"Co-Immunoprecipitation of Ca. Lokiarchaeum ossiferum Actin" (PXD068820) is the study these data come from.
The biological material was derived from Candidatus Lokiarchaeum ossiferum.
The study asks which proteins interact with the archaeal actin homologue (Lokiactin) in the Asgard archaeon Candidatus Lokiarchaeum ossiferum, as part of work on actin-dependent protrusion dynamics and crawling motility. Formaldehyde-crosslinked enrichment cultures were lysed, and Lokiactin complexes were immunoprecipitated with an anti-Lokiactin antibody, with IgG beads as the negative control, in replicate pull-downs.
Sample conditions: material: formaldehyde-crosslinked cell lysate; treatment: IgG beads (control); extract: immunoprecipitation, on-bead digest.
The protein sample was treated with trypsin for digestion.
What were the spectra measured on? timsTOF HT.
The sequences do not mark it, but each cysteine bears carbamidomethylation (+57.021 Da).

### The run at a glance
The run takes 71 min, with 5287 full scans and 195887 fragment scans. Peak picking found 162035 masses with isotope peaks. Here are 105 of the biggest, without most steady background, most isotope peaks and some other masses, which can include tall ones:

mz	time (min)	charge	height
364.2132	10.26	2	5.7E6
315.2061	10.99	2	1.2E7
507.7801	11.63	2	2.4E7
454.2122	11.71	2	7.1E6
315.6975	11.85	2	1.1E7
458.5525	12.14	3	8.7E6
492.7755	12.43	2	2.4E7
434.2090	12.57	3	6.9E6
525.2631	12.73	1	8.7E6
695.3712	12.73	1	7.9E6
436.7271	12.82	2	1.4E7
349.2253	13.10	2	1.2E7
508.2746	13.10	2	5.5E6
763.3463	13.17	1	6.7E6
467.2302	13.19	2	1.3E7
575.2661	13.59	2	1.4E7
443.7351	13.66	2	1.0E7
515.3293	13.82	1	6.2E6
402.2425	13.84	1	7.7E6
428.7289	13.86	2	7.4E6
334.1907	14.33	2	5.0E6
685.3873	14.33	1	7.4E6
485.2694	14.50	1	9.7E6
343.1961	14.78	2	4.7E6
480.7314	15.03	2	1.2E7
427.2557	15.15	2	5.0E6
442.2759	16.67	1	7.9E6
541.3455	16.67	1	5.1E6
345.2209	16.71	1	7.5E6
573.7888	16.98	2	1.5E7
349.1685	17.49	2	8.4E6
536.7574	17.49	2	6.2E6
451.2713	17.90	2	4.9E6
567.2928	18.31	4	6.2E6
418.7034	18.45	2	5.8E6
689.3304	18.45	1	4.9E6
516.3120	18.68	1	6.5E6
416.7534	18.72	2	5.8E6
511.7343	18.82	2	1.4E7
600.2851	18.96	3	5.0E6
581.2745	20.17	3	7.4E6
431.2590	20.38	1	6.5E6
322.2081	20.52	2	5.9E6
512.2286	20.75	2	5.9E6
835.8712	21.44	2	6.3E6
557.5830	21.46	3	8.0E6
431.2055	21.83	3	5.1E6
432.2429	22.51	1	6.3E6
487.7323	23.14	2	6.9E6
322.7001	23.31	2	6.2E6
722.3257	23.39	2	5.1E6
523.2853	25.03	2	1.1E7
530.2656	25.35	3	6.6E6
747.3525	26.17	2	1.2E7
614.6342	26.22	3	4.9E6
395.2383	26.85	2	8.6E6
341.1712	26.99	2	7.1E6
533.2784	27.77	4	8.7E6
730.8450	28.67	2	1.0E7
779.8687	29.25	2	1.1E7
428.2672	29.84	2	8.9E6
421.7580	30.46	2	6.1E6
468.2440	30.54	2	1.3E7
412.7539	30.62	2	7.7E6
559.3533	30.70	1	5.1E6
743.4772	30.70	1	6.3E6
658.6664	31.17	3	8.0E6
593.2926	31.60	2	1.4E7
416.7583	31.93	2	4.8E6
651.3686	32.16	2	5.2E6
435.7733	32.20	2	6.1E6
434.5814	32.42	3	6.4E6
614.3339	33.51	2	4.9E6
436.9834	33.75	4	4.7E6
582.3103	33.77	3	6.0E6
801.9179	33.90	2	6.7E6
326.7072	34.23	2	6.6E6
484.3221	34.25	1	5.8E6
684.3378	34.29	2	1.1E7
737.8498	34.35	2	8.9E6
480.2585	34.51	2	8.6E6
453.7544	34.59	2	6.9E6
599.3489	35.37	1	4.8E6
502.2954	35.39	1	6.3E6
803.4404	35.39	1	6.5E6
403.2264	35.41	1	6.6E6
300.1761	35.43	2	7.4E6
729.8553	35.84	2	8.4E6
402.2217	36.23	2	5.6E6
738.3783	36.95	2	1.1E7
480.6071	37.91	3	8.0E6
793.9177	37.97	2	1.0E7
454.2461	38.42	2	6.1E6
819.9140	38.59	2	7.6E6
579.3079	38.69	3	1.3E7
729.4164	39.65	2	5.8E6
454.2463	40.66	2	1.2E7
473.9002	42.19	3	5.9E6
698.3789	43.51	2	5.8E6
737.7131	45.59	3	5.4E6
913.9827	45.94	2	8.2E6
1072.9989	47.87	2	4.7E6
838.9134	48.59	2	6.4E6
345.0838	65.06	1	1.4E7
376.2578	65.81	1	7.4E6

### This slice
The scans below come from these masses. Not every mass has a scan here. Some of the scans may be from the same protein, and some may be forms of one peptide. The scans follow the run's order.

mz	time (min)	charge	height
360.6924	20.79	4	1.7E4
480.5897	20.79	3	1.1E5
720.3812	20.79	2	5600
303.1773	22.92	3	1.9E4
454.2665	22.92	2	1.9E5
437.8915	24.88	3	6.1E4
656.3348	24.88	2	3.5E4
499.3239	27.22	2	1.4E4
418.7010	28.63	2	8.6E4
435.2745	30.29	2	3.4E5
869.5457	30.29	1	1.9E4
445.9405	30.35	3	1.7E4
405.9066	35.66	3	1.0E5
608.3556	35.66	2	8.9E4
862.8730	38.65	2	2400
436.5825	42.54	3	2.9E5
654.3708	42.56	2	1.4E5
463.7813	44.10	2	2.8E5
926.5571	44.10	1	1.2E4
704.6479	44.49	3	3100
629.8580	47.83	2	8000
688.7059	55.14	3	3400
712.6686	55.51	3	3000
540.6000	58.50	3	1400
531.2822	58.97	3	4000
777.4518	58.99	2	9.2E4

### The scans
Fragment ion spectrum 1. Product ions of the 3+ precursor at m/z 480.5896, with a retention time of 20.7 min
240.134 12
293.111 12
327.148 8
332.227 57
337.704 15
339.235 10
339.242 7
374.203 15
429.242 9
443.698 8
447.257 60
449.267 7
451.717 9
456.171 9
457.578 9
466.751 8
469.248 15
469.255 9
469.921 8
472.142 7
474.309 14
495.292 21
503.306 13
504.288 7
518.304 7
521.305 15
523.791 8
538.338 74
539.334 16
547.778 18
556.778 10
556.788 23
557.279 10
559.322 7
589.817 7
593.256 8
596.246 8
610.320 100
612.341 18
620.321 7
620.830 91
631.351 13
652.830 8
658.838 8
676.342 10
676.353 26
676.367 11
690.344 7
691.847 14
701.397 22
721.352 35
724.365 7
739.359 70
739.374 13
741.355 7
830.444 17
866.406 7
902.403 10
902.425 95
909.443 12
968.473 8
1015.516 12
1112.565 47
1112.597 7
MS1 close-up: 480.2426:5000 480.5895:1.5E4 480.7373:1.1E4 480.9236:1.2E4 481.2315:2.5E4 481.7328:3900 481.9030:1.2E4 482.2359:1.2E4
Assignments: 332.23 = y3 +GKK; 447.26 = y4 +D; 610.32 = y5 +Y; 739.36 = y6 +E; 902.43 = y7 +Y; 451.72 = y7^2+; 1015.52 = y8 +I; 1112.57 = y9 +P; 556.79 = y9^2+; 620.83 = y10^2+ +K; 538.34 = b5; 701.40 = b6 +Y; 830.44 = b7 +E; 429.24 = y4-H2O; 721.35 = y6-H2O; 547.78 = y9-H2O^2+; 676.35 = y11-NH3^2+; 521.31 = b5-NH3; 293.11 = internal YE; 339.24 = internal KPI
Candidates:
- AQKPIYEYDGKK [firm]

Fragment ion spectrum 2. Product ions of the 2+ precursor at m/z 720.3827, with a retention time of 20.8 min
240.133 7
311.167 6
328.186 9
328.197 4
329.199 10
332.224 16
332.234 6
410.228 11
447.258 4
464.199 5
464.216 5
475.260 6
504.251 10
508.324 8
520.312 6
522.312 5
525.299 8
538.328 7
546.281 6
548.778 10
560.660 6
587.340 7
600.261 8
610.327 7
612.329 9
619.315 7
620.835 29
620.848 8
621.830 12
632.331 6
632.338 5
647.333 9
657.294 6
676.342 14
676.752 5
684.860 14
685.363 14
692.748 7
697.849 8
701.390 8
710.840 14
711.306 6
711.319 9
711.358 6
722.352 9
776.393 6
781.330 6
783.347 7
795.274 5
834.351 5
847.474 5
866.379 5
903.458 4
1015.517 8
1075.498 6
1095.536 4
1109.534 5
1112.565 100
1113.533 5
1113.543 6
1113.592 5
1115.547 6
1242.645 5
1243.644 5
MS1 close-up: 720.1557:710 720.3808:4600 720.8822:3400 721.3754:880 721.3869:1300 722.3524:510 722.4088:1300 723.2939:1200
The same neutral mass as scan 1, in a different charge state and at about the same time. Recurring here: scan 1's b5, b6, y3, y4, y5, y8, y9 and y10^2+.
Assignments: 332.23 = y3 +GKK; 447.26 = y4 +D; 610.33 = y5 +Y; 1015.52 = y8 +IYE; 1112.57 = y9 +P; 620.84 = y10^2+ +K; 684.86 = y11^2+ +Q; 328.20 = b3 +AQK; 538.33 = b5 +PI; 701.39 = b6 +Y; 647.33 = b11^2+; 1095.54 = y9-NH3; 612.33 = y10-NH3^2+; 676.34 = y11-NH3^2+; 311.17 = b3-NH3; 464.22 = internal YDGK; 685.36 = y11^2+ M+1
Candidates:
- AQKPIYEYDGKK [firm]

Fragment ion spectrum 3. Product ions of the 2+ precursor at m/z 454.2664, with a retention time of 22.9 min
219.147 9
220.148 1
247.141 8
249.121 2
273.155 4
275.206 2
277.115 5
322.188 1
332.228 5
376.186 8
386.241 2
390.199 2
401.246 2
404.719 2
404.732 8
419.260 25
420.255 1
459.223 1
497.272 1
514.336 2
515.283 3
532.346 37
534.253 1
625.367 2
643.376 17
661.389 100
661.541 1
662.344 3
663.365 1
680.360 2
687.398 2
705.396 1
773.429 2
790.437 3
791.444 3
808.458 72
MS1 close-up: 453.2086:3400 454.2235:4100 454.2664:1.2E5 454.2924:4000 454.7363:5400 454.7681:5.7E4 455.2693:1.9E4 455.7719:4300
Assignments: 275.21 = y2 +KK; 332.23 = y3 +G; 419.26 = y4 +S; 532.35 = y5 +I; 661.39 = y6 +E; 808.46 = y7 +F; 404.73 = y7^2+; 247.14 = b2 +VF; 376.19 = b3 +E; 401.25 = y4-H2O; 514.34 = y5-H2O; 643.38 = y6-H2O; 322.19 = y6-H2O^2+; 790.44 = y7-H2O; 791.44 = y7-NH3; 219.15 = a2; 249.12 = internal FE-CO; 273.16 = internal SGK; 277.12 = internal FE; 386.24 = internal ISGK; 390.20 = internal FEI; 220.15 = a2 M+1
Candidates:
- VFEISGKK [firm]

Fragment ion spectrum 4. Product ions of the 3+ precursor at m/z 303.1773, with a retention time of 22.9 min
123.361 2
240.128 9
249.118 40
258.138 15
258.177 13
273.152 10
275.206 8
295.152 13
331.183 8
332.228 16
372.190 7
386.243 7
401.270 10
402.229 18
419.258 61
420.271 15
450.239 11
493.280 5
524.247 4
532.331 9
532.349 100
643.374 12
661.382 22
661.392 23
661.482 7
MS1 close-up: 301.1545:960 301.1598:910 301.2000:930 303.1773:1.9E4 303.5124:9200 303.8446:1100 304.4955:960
Same neutral mass as scan 3, in a different charge state and at about the same time. Recurring here: scan 3's y2, y3, y4, y5 and y6.
Assignments: 275.21 = y2 +KK; 332.23 = y3 +G; 419.26 = y4 +S; 532.35 = y5 +I; 661.39 = y6 +E; 258.18 = y2-NH3; 402.23 = y4-NH3; 643.37 = y6-H2O
Candidates:
- VFEISGKK [firm]

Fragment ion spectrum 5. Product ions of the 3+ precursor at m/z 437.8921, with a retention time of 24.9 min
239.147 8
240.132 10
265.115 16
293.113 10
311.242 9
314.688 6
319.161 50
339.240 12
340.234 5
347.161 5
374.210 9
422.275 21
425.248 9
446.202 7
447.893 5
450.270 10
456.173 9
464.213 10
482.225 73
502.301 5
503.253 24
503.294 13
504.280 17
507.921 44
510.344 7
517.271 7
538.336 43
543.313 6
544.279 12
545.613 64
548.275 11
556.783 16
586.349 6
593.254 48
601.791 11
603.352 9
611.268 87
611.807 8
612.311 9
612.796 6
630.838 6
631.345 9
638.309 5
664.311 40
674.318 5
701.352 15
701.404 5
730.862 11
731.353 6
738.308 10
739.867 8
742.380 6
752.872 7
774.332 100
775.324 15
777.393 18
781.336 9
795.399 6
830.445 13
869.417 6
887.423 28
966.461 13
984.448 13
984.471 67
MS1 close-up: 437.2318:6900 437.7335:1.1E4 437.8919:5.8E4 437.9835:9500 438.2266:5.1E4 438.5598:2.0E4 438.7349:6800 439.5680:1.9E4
Relative to scan 1, the neutral mass is about 128.09 Da lighter. Recurring here: scan 1's b5, b6 and b7. Moved by the same mass: scan 1's y4 to 319.16 (y3 here), y5 to 482.23 (y4 here), y6 to 611.27 (y5 here), y7 to 774.33 (y6 here), y8 to 887.42 (y7 here).
Assignments: 319.16 = y3 +DGK; 482.23 = y4 +Y; 611.27 = y5 +E; 774.33 = y6 +Y; 887.42 = y7 +I; 984.47 = y8 +P; 556.78 = y9^2+ +K; 425.25 = b4; 538.34 = b5 +I; 701.40 = b6 +Y; 830.45 = b7 +E; 464.21 = y4-H2O; 593.25 = y5-H2O; 869.42 = y7-H2O; 966.46 = y8-H2O; 548.28 = y9-NH3^2+; 611.81 = y10-H2O^2+; 612.31 = y10-NH3^2+; 510.34 = a5; 293.11 = internal YE; 339.24 = internal KPI; 374.21 = internal PIY; 502.30 = internal KPIY; 503.25 = internal PIYE
Candidates:
- AQKPIYEYDGK [firm]

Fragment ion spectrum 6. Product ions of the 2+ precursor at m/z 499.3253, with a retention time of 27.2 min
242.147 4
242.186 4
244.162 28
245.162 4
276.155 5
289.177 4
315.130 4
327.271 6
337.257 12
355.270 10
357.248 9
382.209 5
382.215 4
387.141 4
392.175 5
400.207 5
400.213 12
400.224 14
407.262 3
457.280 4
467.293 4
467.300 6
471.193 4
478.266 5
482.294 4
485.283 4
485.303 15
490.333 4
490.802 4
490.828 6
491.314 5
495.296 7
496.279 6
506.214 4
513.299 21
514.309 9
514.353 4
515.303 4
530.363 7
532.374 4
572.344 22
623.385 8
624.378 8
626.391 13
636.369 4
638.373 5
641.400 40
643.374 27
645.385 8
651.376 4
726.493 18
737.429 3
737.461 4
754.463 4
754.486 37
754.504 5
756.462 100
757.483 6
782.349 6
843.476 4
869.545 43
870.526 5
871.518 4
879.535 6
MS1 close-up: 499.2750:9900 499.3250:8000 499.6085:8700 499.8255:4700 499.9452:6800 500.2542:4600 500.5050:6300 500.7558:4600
Assignments: 244.16 = y2 +PK; 357.25 = y3 +I; 485.30 = y4 +Q; 572.34 = y5 +S; 643.37 = y6 +A; 756.46 = y7 +L; 869.55 = y8 +L; 242.19 = b2 +KL; 355.27 = b3 +L; 641.40 = b6 +ASQ; 754.49 = b7 +I; 467.30 = y4-H2O; 337.26 = b3-H2O; 623.39 = b6-H2O; 624.38 = b6-NH3; 737.46 = b7-NH3; 327.27 = a3; 490.80 = p-NH3^2+; 242.15 = internal QI
Candidates:
- KLLASQIPK [firm]

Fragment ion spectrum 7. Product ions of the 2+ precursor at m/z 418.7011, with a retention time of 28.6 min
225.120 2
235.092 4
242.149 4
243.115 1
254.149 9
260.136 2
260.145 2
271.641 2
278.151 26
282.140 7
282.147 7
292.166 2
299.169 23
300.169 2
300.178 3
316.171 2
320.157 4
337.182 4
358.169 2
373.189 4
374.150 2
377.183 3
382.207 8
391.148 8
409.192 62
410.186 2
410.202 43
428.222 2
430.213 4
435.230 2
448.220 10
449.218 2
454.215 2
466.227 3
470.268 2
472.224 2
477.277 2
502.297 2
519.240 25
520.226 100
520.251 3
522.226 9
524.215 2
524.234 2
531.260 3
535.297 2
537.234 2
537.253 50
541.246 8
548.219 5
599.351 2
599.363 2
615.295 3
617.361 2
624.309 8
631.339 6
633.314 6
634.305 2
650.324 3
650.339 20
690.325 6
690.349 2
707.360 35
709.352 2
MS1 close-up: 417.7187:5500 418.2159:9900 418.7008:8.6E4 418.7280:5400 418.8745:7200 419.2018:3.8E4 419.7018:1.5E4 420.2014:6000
Assignments: 278.15 = y2 +MK; 409.19 = y3 +M; 537.25 = y4 +Q; 650.34 = y5 +L; 707.36 = y6 +G; 428.22 = b4; 260.15 = y2-H2O; 519.24 = y4-H2O; 520.23 = y4-NH3; 633.31 = y5-NH3; 690.33 = y6-NH3; 282.15 = b3-H2O; 410.20 = b4-H2O; 541.25 = b5-H2O; 410.19 = p-NH3^2+; 242.15 = internal LQ; 299.17 = internal GLQ; 373.19 = internal LQM; 391.15 = internal QMM; 430.21 = internal GLQM
Candidates:
- EGLQMMK [firm]

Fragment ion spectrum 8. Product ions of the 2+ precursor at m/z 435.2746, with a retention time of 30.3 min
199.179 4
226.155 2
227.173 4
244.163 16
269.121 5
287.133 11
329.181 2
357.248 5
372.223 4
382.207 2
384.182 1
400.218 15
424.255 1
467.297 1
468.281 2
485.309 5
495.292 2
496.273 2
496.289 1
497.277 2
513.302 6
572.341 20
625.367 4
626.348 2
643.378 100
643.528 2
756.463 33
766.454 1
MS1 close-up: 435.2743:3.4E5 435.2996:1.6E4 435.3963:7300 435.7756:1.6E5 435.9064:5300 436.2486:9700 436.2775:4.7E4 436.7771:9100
Relative to scan 6, the neutral mass is about 128.10 Da lighter. Shared peaks include that scan's y2, y3, y4, y5, y6 and y7. Moved by the same mass: scan 6's b3 to 227.17 (b2 here), b6 to 513.30 (b5 here).
Assignments: 244.16 = y2 +PK; 357.25 = y3 +I; 485.31 = y4 +Q; 572.34 = y5 +S; 643.38 = y6 +A; 756.46 = y7 +L; 227.17 = b2 +LL; 513.30 = b5 +ASQ; 226.16 = y2-H2O; 467.30 = y4-H2O; 468.28 = y4-NH3; 625.37 = y6-H2O; 626.35 = y6-NH3; 495.29 = b5-H2O; 496.27 = b5-NH3; 199.18 = a2; 287.13 = internal ASQ; 329.18 = internal SQI; 400.22 = internal LASQ
Candidates:
- LLASQIPK [firm]

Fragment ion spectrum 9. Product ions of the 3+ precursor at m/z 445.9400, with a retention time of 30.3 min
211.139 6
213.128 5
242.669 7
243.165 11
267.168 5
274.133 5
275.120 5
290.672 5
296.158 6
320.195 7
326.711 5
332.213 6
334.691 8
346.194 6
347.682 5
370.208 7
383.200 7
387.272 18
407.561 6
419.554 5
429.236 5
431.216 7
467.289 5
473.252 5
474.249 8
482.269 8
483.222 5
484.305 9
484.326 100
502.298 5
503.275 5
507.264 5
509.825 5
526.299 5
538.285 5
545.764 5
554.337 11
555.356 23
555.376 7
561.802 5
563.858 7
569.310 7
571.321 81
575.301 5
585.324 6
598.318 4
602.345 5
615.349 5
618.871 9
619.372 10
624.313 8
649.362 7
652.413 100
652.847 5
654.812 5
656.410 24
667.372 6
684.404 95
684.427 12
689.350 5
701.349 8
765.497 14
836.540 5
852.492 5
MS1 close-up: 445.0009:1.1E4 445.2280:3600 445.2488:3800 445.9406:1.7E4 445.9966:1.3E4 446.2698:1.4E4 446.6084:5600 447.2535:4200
Assignments: none made
Candidates: not identified

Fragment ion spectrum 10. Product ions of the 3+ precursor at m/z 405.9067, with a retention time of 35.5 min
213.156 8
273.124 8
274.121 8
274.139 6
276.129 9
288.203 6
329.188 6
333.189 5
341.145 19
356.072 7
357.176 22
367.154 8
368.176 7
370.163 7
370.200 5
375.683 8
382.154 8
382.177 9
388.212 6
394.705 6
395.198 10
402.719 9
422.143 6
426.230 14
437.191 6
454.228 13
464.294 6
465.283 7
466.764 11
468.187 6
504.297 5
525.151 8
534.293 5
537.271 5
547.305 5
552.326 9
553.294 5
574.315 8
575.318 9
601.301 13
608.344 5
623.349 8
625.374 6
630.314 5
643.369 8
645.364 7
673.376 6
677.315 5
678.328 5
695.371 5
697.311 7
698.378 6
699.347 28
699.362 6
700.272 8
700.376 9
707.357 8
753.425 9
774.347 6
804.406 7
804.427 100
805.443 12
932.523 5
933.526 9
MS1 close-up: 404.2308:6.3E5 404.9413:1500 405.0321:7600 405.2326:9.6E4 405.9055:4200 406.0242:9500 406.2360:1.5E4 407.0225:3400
Assignments: 464.29 = y4; 804.43 = y7 +PDQ; 402.72 = y7^2+; 932.52 = y8 +K; 466.76 = y8^2+; 213.16 = b2 +LV; 575.32 = y5-NH3; 341.15 = internal PDQ; 357.18 = internal DQL; 454.23 = internal PDQL; 601.30 = internal PDQLF
Candidates:
- LVAKPDQLFGK [good]

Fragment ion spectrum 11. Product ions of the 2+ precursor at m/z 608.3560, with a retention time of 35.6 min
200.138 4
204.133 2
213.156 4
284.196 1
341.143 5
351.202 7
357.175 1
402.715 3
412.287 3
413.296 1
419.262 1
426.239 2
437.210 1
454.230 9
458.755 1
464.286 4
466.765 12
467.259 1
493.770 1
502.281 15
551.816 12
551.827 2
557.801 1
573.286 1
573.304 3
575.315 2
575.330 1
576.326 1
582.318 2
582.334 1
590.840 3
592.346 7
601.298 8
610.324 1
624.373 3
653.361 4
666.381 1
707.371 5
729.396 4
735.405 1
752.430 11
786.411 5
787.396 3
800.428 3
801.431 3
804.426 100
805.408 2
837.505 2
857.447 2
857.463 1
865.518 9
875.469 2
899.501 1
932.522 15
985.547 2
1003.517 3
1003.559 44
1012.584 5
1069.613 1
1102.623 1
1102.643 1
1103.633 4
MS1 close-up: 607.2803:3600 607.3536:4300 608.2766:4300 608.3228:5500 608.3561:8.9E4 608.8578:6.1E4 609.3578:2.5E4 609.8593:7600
The same neutral mass as scan 10, at another charge and at about the same time. The peaks in common include that scan's b2, y4, y7, y7^2+, y8 and y8^2+.
Assignments: 204.13 = y2 +GK; 351.20 = y3 +F; 464.29 = y4 +L; 592.35 = y5 +Q; 707.37 = y6 +D; 804.43 = y7 +P; 402.72 = y7^2+; 932.52 = y8 +K; 466.77 = y8^2+; 1003.56 = y9 +A; 502.28 = y9^2+; 1102.62 = y10 +V; 551.82 = y10^2+; 213.16 = b2 +LV; 284.20 = b3 +A; 412.29 = b4 +K; 624.37 = b6 +PD; 752.43 = b7 +Q; 865.52 = b8 +L; 1012.58 = b9 +F; 1069.61 = b10 +G; 575.32 = y5-NH3; 786.41 = y7-H2O; 787.40 = y7-NH3; 985.55 = y9-H2O; 493.77 = y9-NH3^2+; 735.41 = b7-NH3; 200.14 = internal AK; 341.14 = internal PDQ; 357.18 = internal DQL; 454.23 = internal PDQL; 601.30 = internal PDQLF
Candidates:
- LVAKPDQLFGK [firm]

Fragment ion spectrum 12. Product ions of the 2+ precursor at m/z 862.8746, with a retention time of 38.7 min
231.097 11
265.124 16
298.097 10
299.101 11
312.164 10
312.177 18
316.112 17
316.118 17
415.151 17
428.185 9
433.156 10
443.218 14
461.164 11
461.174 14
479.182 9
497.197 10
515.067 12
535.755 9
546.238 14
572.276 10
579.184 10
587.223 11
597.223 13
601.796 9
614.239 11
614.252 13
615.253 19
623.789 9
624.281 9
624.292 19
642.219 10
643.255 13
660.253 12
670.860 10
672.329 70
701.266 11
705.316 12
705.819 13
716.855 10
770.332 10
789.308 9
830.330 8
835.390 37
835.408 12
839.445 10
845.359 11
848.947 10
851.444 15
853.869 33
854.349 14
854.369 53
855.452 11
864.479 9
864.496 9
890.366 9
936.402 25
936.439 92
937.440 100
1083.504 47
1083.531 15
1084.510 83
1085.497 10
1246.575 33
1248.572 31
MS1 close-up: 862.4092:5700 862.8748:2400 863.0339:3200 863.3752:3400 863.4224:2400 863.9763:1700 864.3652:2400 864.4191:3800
Assignments: 312.18 = y2 +HR; 443.22 = y3 +M; 672.33 = y5 +TQ; 835.39 = y6 +Y; 936.44 = y7 +T; 1083.50 = y8 +F; 1246.58 = y9 +Y; 623.79 = y9^2+; 705.32 = y10^2+ +Y; 316.11 = b3 +EGE; 479.18 = b4 +Y; 789.31 = b6 +YF; 890.37 = b7 +T; 461.16 = b4-H2O; 853.87 = p-H2O^2+; 854.37 = p-NH3^2+; 705.82 = y10^2+ M+1; 937.44 = y7 M+1
Candidates:
- EGEYYFTYTQMHR [firm]

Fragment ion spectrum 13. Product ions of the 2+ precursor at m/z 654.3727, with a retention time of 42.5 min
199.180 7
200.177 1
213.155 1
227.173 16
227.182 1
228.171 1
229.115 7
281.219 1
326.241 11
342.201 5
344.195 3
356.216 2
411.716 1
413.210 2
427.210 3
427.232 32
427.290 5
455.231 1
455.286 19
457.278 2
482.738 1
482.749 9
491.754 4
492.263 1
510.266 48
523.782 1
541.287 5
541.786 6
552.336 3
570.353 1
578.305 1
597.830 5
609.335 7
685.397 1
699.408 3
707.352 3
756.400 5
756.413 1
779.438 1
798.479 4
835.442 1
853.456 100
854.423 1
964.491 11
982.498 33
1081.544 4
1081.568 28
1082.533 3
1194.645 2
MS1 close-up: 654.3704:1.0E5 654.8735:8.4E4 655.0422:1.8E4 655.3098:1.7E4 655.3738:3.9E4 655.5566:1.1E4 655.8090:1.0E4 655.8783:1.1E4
Assignments: 413.21 = y3 +HEK; 510.27 = y4 +P; 609.34 = y5 +V; 756.40 = y6 +F; 853.46 = y7 +P; 427.23 = y7^2+; 982.50 = y8 +E; 491.75 = y8^2+; 1081.57 = y9 +V; 541.29 = y9^2+; 1194.65 = y10 +L; 597.83 = y10^2+; 227.17 = b2 +LL; 326.24 = b3 +V; 455.29 = b4 +E; 552.34 = b5 +P; 699.41 = b6 +F; 798.48 = b7 +V; 492.26 = y4-H2O; 835.44 = y7-H2O; 964.49 = y8-H2O; 482.75 = y8-H2O^2+; 199.18 = a2; 427.29 = a4; 342.20 = internal LVE; 344.20 = internal PFV; 578.31 = internal PFVPH; 707.35 = internal PFVPHE; 541.79 = y9^2+ M+1
Candidates:
- LLVEPFVPHEK [firm]

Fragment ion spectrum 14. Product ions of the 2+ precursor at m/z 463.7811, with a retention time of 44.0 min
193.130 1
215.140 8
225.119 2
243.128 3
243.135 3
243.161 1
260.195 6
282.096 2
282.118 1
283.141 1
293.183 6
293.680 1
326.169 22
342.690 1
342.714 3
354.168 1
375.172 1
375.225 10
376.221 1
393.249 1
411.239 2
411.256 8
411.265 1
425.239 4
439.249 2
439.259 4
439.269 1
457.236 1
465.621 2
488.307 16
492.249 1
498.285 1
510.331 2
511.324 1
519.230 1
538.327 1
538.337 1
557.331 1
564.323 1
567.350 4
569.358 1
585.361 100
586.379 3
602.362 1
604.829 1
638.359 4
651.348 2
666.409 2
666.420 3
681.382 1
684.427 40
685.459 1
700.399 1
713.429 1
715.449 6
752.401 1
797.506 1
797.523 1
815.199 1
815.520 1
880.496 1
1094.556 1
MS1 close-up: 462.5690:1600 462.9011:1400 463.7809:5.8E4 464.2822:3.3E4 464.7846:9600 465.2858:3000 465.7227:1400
Assignments: 260.20 = y2 +LK; 375.23 = y3 +D; 488.31 = y4 +L; 585.36 = y5 +P; 293.18 = y5^2+; 684.43 = y6 +V; 342.71 = y6^2+; 797.51 = y7 +I; 243.14 = b2 +EI; 439.26 = b4 +VP; 567.35 = y5-H2O; 666.42 = y6-H2O; 225.12 = b2-H2O; 215.14 = a2; 411.26 = a4; 326.17 = internal PLD; 425.24 = internal VPLD
Candidates:
- EIVPLDLK [firm]

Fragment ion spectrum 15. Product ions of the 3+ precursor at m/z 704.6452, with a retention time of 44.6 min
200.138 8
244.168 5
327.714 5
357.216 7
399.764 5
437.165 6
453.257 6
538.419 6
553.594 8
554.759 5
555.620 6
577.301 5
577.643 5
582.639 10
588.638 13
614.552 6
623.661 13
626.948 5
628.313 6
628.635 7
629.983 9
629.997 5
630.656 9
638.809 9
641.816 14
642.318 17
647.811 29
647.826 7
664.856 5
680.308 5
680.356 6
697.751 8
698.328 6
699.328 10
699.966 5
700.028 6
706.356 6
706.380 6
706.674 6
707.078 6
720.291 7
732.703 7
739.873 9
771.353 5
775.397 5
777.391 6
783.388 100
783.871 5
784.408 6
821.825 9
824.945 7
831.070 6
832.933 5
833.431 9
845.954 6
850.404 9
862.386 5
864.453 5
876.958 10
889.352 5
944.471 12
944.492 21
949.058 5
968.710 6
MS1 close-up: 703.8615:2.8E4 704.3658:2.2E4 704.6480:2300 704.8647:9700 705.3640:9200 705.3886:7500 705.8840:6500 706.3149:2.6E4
Assignments: none made
Candidates: no confident match

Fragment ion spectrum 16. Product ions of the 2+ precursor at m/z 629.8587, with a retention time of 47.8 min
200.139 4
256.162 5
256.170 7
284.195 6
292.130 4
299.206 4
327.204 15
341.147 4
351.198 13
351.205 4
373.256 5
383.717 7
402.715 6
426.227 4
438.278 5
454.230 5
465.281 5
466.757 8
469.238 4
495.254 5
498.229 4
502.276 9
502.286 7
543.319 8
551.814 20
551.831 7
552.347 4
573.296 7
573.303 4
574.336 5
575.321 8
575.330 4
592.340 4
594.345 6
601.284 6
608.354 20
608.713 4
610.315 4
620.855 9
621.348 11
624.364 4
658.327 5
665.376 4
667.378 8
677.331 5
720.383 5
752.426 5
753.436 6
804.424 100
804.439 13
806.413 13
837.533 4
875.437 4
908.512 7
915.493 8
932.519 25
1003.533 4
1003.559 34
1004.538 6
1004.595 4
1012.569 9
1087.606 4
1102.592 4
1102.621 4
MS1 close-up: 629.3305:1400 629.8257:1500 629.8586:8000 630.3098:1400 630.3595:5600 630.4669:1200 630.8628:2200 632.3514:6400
Relative to scan 10, this peptide measures about 43.00 Da heavier. Recurring here: that scan's y7, y7^2+, y8 and y8^2+. Shifted by that mass: that scan's b2 to 256.16.
Assignments: 351.21 = y3 +FGK; 592.34 = y5 +QL; 804.42 = y7 +PD; 402.72 = y7^2+; 932.52 = y8 +K; 466.76 = y8^2+; 1003.56 = y9 +A; 502.29 = y9^2+; 1102.62 = y10 +V; 551.81 = y10^2+; 256.16 = b2 +[Carbamyl]-LV; 327.20 = b3 +A; 552.35 = b5 +KP; 667.38 = b6 +D; 908.51 = b8 +QL; 575.32 = y5-NH3; 915.49 = y8-NH3; 438.28 = b4-NH3; 299.21 = a3; 620.86 = p-H2O^2+; 621.35 = p-NH3^2+; 200.14 = internal AK; 454.23 = internal PDQL; 469.24 = internal KPDQ
Candidates:
- [Carbamyl]-LVAKPDQLFGK [good]

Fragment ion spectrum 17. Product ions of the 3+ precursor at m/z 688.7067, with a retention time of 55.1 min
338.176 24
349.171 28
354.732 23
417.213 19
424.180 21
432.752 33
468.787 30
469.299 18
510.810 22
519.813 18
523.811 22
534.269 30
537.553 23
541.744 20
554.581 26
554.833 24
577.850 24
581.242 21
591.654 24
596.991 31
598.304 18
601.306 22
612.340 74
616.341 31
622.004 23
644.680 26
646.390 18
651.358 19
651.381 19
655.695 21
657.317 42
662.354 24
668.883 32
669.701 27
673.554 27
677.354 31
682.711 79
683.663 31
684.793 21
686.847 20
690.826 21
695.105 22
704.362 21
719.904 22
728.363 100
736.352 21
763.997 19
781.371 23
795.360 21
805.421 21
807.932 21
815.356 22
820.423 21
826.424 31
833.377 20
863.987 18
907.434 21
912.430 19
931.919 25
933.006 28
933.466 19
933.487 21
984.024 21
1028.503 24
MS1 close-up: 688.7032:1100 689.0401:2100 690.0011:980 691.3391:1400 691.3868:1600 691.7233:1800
Assignments: 657.32 = y5; 728.36 = y6 +A; 686.85 = y12^2+; 863.99 = y15^2+ +IK[Methyl]V; 622.00 = y16^3+ +H; 338.18 = b3 +VTH; 468.79 = b8^2+; 554.83 = b10^2+ +TA; 612.34 = b11^2+ +D; 668.88 = b12^2+ +L; 682.71 = p-H2O^3+; 417.21 = internal PFTA
Candidates:
- VTHIK[Methyl]VPFTADLATFDFK [speculative]

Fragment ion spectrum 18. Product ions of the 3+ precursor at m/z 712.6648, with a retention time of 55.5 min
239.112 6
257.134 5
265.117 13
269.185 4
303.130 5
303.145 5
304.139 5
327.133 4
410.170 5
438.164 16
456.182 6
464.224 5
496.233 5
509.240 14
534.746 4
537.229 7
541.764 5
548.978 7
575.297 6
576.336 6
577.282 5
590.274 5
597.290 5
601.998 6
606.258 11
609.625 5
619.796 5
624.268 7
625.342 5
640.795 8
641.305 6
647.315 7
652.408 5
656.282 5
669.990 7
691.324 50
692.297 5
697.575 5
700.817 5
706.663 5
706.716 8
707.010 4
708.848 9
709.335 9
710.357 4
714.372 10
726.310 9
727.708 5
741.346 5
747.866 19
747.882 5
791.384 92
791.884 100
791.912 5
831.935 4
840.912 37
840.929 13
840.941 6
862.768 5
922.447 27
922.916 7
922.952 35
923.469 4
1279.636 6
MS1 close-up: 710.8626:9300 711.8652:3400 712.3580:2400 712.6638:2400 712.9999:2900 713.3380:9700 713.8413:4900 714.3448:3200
Assignments: 303.15 = y2 +HF; 922.45 = y7; 597.29 = y9^2+ +DR; 640.80 = y10^2+ +S; 691.32 = y11^2+ +T; 747.87 = y12^2+ +I; 791.38 = y13^2+ +S; 840.91 = y14^2+ +V; 456.18 = b3 +EYY; 438.16 = b3-H2O; 537.23 = b4-H2O; 624.27 = b5-H2O; 265.12 = a2; 706.66 = p-H2O^3+; 327.13 = internal YY; 791.88 = y13^2+ M+1
Candidates:
- EYYVSITSDRDYDIIHF [firm]

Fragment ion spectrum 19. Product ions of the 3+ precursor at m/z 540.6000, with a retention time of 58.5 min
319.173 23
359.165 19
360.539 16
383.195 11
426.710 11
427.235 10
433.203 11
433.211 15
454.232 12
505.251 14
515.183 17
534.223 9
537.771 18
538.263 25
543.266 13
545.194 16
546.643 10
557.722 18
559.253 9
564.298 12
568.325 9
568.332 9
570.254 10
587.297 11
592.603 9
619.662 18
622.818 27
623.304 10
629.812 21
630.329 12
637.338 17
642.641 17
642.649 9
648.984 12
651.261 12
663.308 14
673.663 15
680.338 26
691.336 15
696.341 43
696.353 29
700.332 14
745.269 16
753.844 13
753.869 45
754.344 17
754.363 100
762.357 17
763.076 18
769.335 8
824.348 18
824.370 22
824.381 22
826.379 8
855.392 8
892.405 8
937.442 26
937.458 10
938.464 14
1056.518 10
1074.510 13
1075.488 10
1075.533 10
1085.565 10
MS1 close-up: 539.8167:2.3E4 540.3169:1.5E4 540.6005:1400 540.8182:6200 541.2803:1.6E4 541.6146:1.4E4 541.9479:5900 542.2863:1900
Assignments: 319.17 = y3 +SGR; 505.25 = y4 +W; 824.37 = y7 +GDF; 937.46 = y8 +L; 1074.51 = y9 +H; 587.30 = y10^2+ +V; 622.82 = y11^2+ +A; 696.34 = y12^2+ +F; 753.87 = y13^2+ +D; 427.24 = b8^2+; 1056.52 = y9-H2O; 433.21 = internal DFAV
Candidates:
- IDFAVHLGDFWSGR [firm]

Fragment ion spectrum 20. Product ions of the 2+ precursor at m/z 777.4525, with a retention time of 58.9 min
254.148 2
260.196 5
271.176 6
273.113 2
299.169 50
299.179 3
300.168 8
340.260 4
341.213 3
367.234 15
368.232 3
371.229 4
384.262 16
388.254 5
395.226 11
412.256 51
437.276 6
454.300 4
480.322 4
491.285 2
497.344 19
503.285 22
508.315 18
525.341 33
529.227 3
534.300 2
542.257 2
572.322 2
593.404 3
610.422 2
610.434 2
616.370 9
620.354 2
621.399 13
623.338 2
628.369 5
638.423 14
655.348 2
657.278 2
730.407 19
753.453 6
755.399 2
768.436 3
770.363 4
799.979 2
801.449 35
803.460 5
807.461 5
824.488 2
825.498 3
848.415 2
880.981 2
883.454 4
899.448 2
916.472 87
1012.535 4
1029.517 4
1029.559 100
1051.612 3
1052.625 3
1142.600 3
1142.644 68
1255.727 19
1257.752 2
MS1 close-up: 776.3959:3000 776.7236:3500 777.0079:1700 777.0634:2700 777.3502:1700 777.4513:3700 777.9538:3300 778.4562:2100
Assignments: 260.20 = y2 +LK; 388.25 = y3 +Q; 503.29 = y4 +D; 616.37 = y5 +L; 730.41 = y6 +N; 801.45 = y7 +A; 916.47 = y8 +D; 1029.56 = y9 +L; 1142.64 = y10 +L; 1255.73 = y11 +L; 628.37 = y11^2+; 299.17 = b3 +ANL; 412.26 = b4 +L; 525.34 = b5 +L; 638.42 = b6 +L; 753.45 = b7 +D; 824.49 = b8 +A; 1051.61 = b10 +NL; 371.23 = y3-NH3; 899.45 = y8-NH3; 1012.54 = y9-NH3; 395.23 = b4-NH3; 508.32 = b5-NH3; 621.40 = b6-NH3; 807.46 = b8-NH3; 271.18 = a3; 384.26 = a4; 497.34 = a5; 768.44 = p-H2O^2+; 340.26 = internal LLL; 454.30 = internal NLLL
Candidates:
- ANLLLLDANLDQLK [firm]

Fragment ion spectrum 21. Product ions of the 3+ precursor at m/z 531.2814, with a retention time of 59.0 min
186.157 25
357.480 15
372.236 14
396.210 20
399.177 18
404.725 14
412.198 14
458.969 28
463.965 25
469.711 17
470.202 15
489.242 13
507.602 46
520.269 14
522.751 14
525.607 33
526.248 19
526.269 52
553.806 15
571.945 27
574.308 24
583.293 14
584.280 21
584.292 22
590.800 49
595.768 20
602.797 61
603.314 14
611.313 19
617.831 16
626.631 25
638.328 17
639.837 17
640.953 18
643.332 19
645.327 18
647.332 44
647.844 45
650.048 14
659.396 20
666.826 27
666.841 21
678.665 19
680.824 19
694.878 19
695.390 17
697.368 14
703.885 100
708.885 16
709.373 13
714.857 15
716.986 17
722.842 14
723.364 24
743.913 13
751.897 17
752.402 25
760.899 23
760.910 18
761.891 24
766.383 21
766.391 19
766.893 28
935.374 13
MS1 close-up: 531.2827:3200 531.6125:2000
Assignments: none made
Candidates: no confident match

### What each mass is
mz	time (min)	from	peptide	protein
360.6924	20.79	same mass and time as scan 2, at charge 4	AQKPIYEYDGKK	ATP citrate synthase (A0ABY6HKG4)
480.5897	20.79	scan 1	AQKPIYEYDGKK	ATP citrate synthase (A0ABY6HKG4)
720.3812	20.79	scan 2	AQKPIYEYDGKK	ATP citrate synthase (A0ABY6HKG4)
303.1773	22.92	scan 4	VFEISGKK	ATP citrate synthase (A0ABY6HKG4)
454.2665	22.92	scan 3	VFEISGKK	ATP citrate synthase (A0ABY6HKG4)
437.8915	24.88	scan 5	AQKPIYEYDGK	ATP citrate synthase (A0ABY6HKG4)
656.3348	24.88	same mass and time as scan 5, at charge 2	AQKPIYEYDGK	ATP citrate synthase (A0ABY6HKG4)
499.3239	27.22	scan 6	KLLASQIPK	ATP citrate synthase (A0ABY6HKG4)
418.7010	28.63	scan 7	EGLQMMK	ATP citrate synthase (A0ABY6HKG4)
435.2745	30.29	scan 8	LLASQIPK	ATP citrate synthase (A0ABY6HKG4)
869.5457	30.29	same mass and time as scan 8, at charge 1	LLASQIPK	ATP citrate synthase (A0ABY6HKG4)
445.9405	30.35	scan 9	unknown	-
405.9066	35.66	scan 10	LVAKPDQLFGK	ATP citrate synthase (A0ABY6HKG4)
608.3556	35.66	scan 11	LVAKPDQLFGK	ATP citrate synthase (A0ABY6HKG4)
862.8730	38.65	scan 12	EGEYYFTYTQMHR	Xanthine phosphoribosyltransferase (A0ABY6HR51)
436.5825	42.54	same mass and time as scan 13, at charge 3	LLVEPFVPHEK	ATP citrate synthase (A0ABY6HKG4)
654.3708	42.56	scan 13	LLVEPFVPHEK	ATP citrate synthase (A0ABY6HKG4)
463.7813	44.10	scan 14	EIVPLDLK	ATP citrate synthase (A0ABY6HKG4)
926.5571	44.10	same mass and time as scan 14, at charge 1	EIVPLDLK	ATP citrate synthase (A0ABY6HKG4)
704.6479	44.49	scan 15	unknown	-
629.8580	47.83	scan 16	[Carbamyl]-LVAKPDQLFGK	ATP citrate synthase (A0ABY6HKG4)
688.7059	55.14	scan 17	VTHIK[Methyl]VPFTADLATFDFK (only a guess)	ATP citrate synthase (A0ABY6HKG4), if the peptide is right
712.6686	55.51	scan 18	EYYVSITSDRDYDIIHF	ATP citrate synthase (A0ABY6HKG4)
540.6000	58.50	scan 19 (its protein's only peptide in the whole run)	IDFAVHLGDFWSGR	Calcineurin-like phosphoesterase domain-containing protein (A0ABY6HZ77) (rests on one peptide)
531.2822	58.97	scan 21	unknown	-
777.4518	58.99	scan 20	ANLLLLDANLDQLK	ATP citrate synthase (A0ABY6HKG4)

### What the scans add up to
- Scans 1, 2, 3, 4, 5, 6, 7, 8, 10, 11, 13, 14, 16, 18 and 20: 11 peptides of ATP citrate synthase (NEF87_000073, A0ABY6HKG4). These scans cover residues 2-21, 56-66, 70-83, 93-100, 106-133, 209-216 and 390-396 of its 427 residues. Scan 17 may belong here too.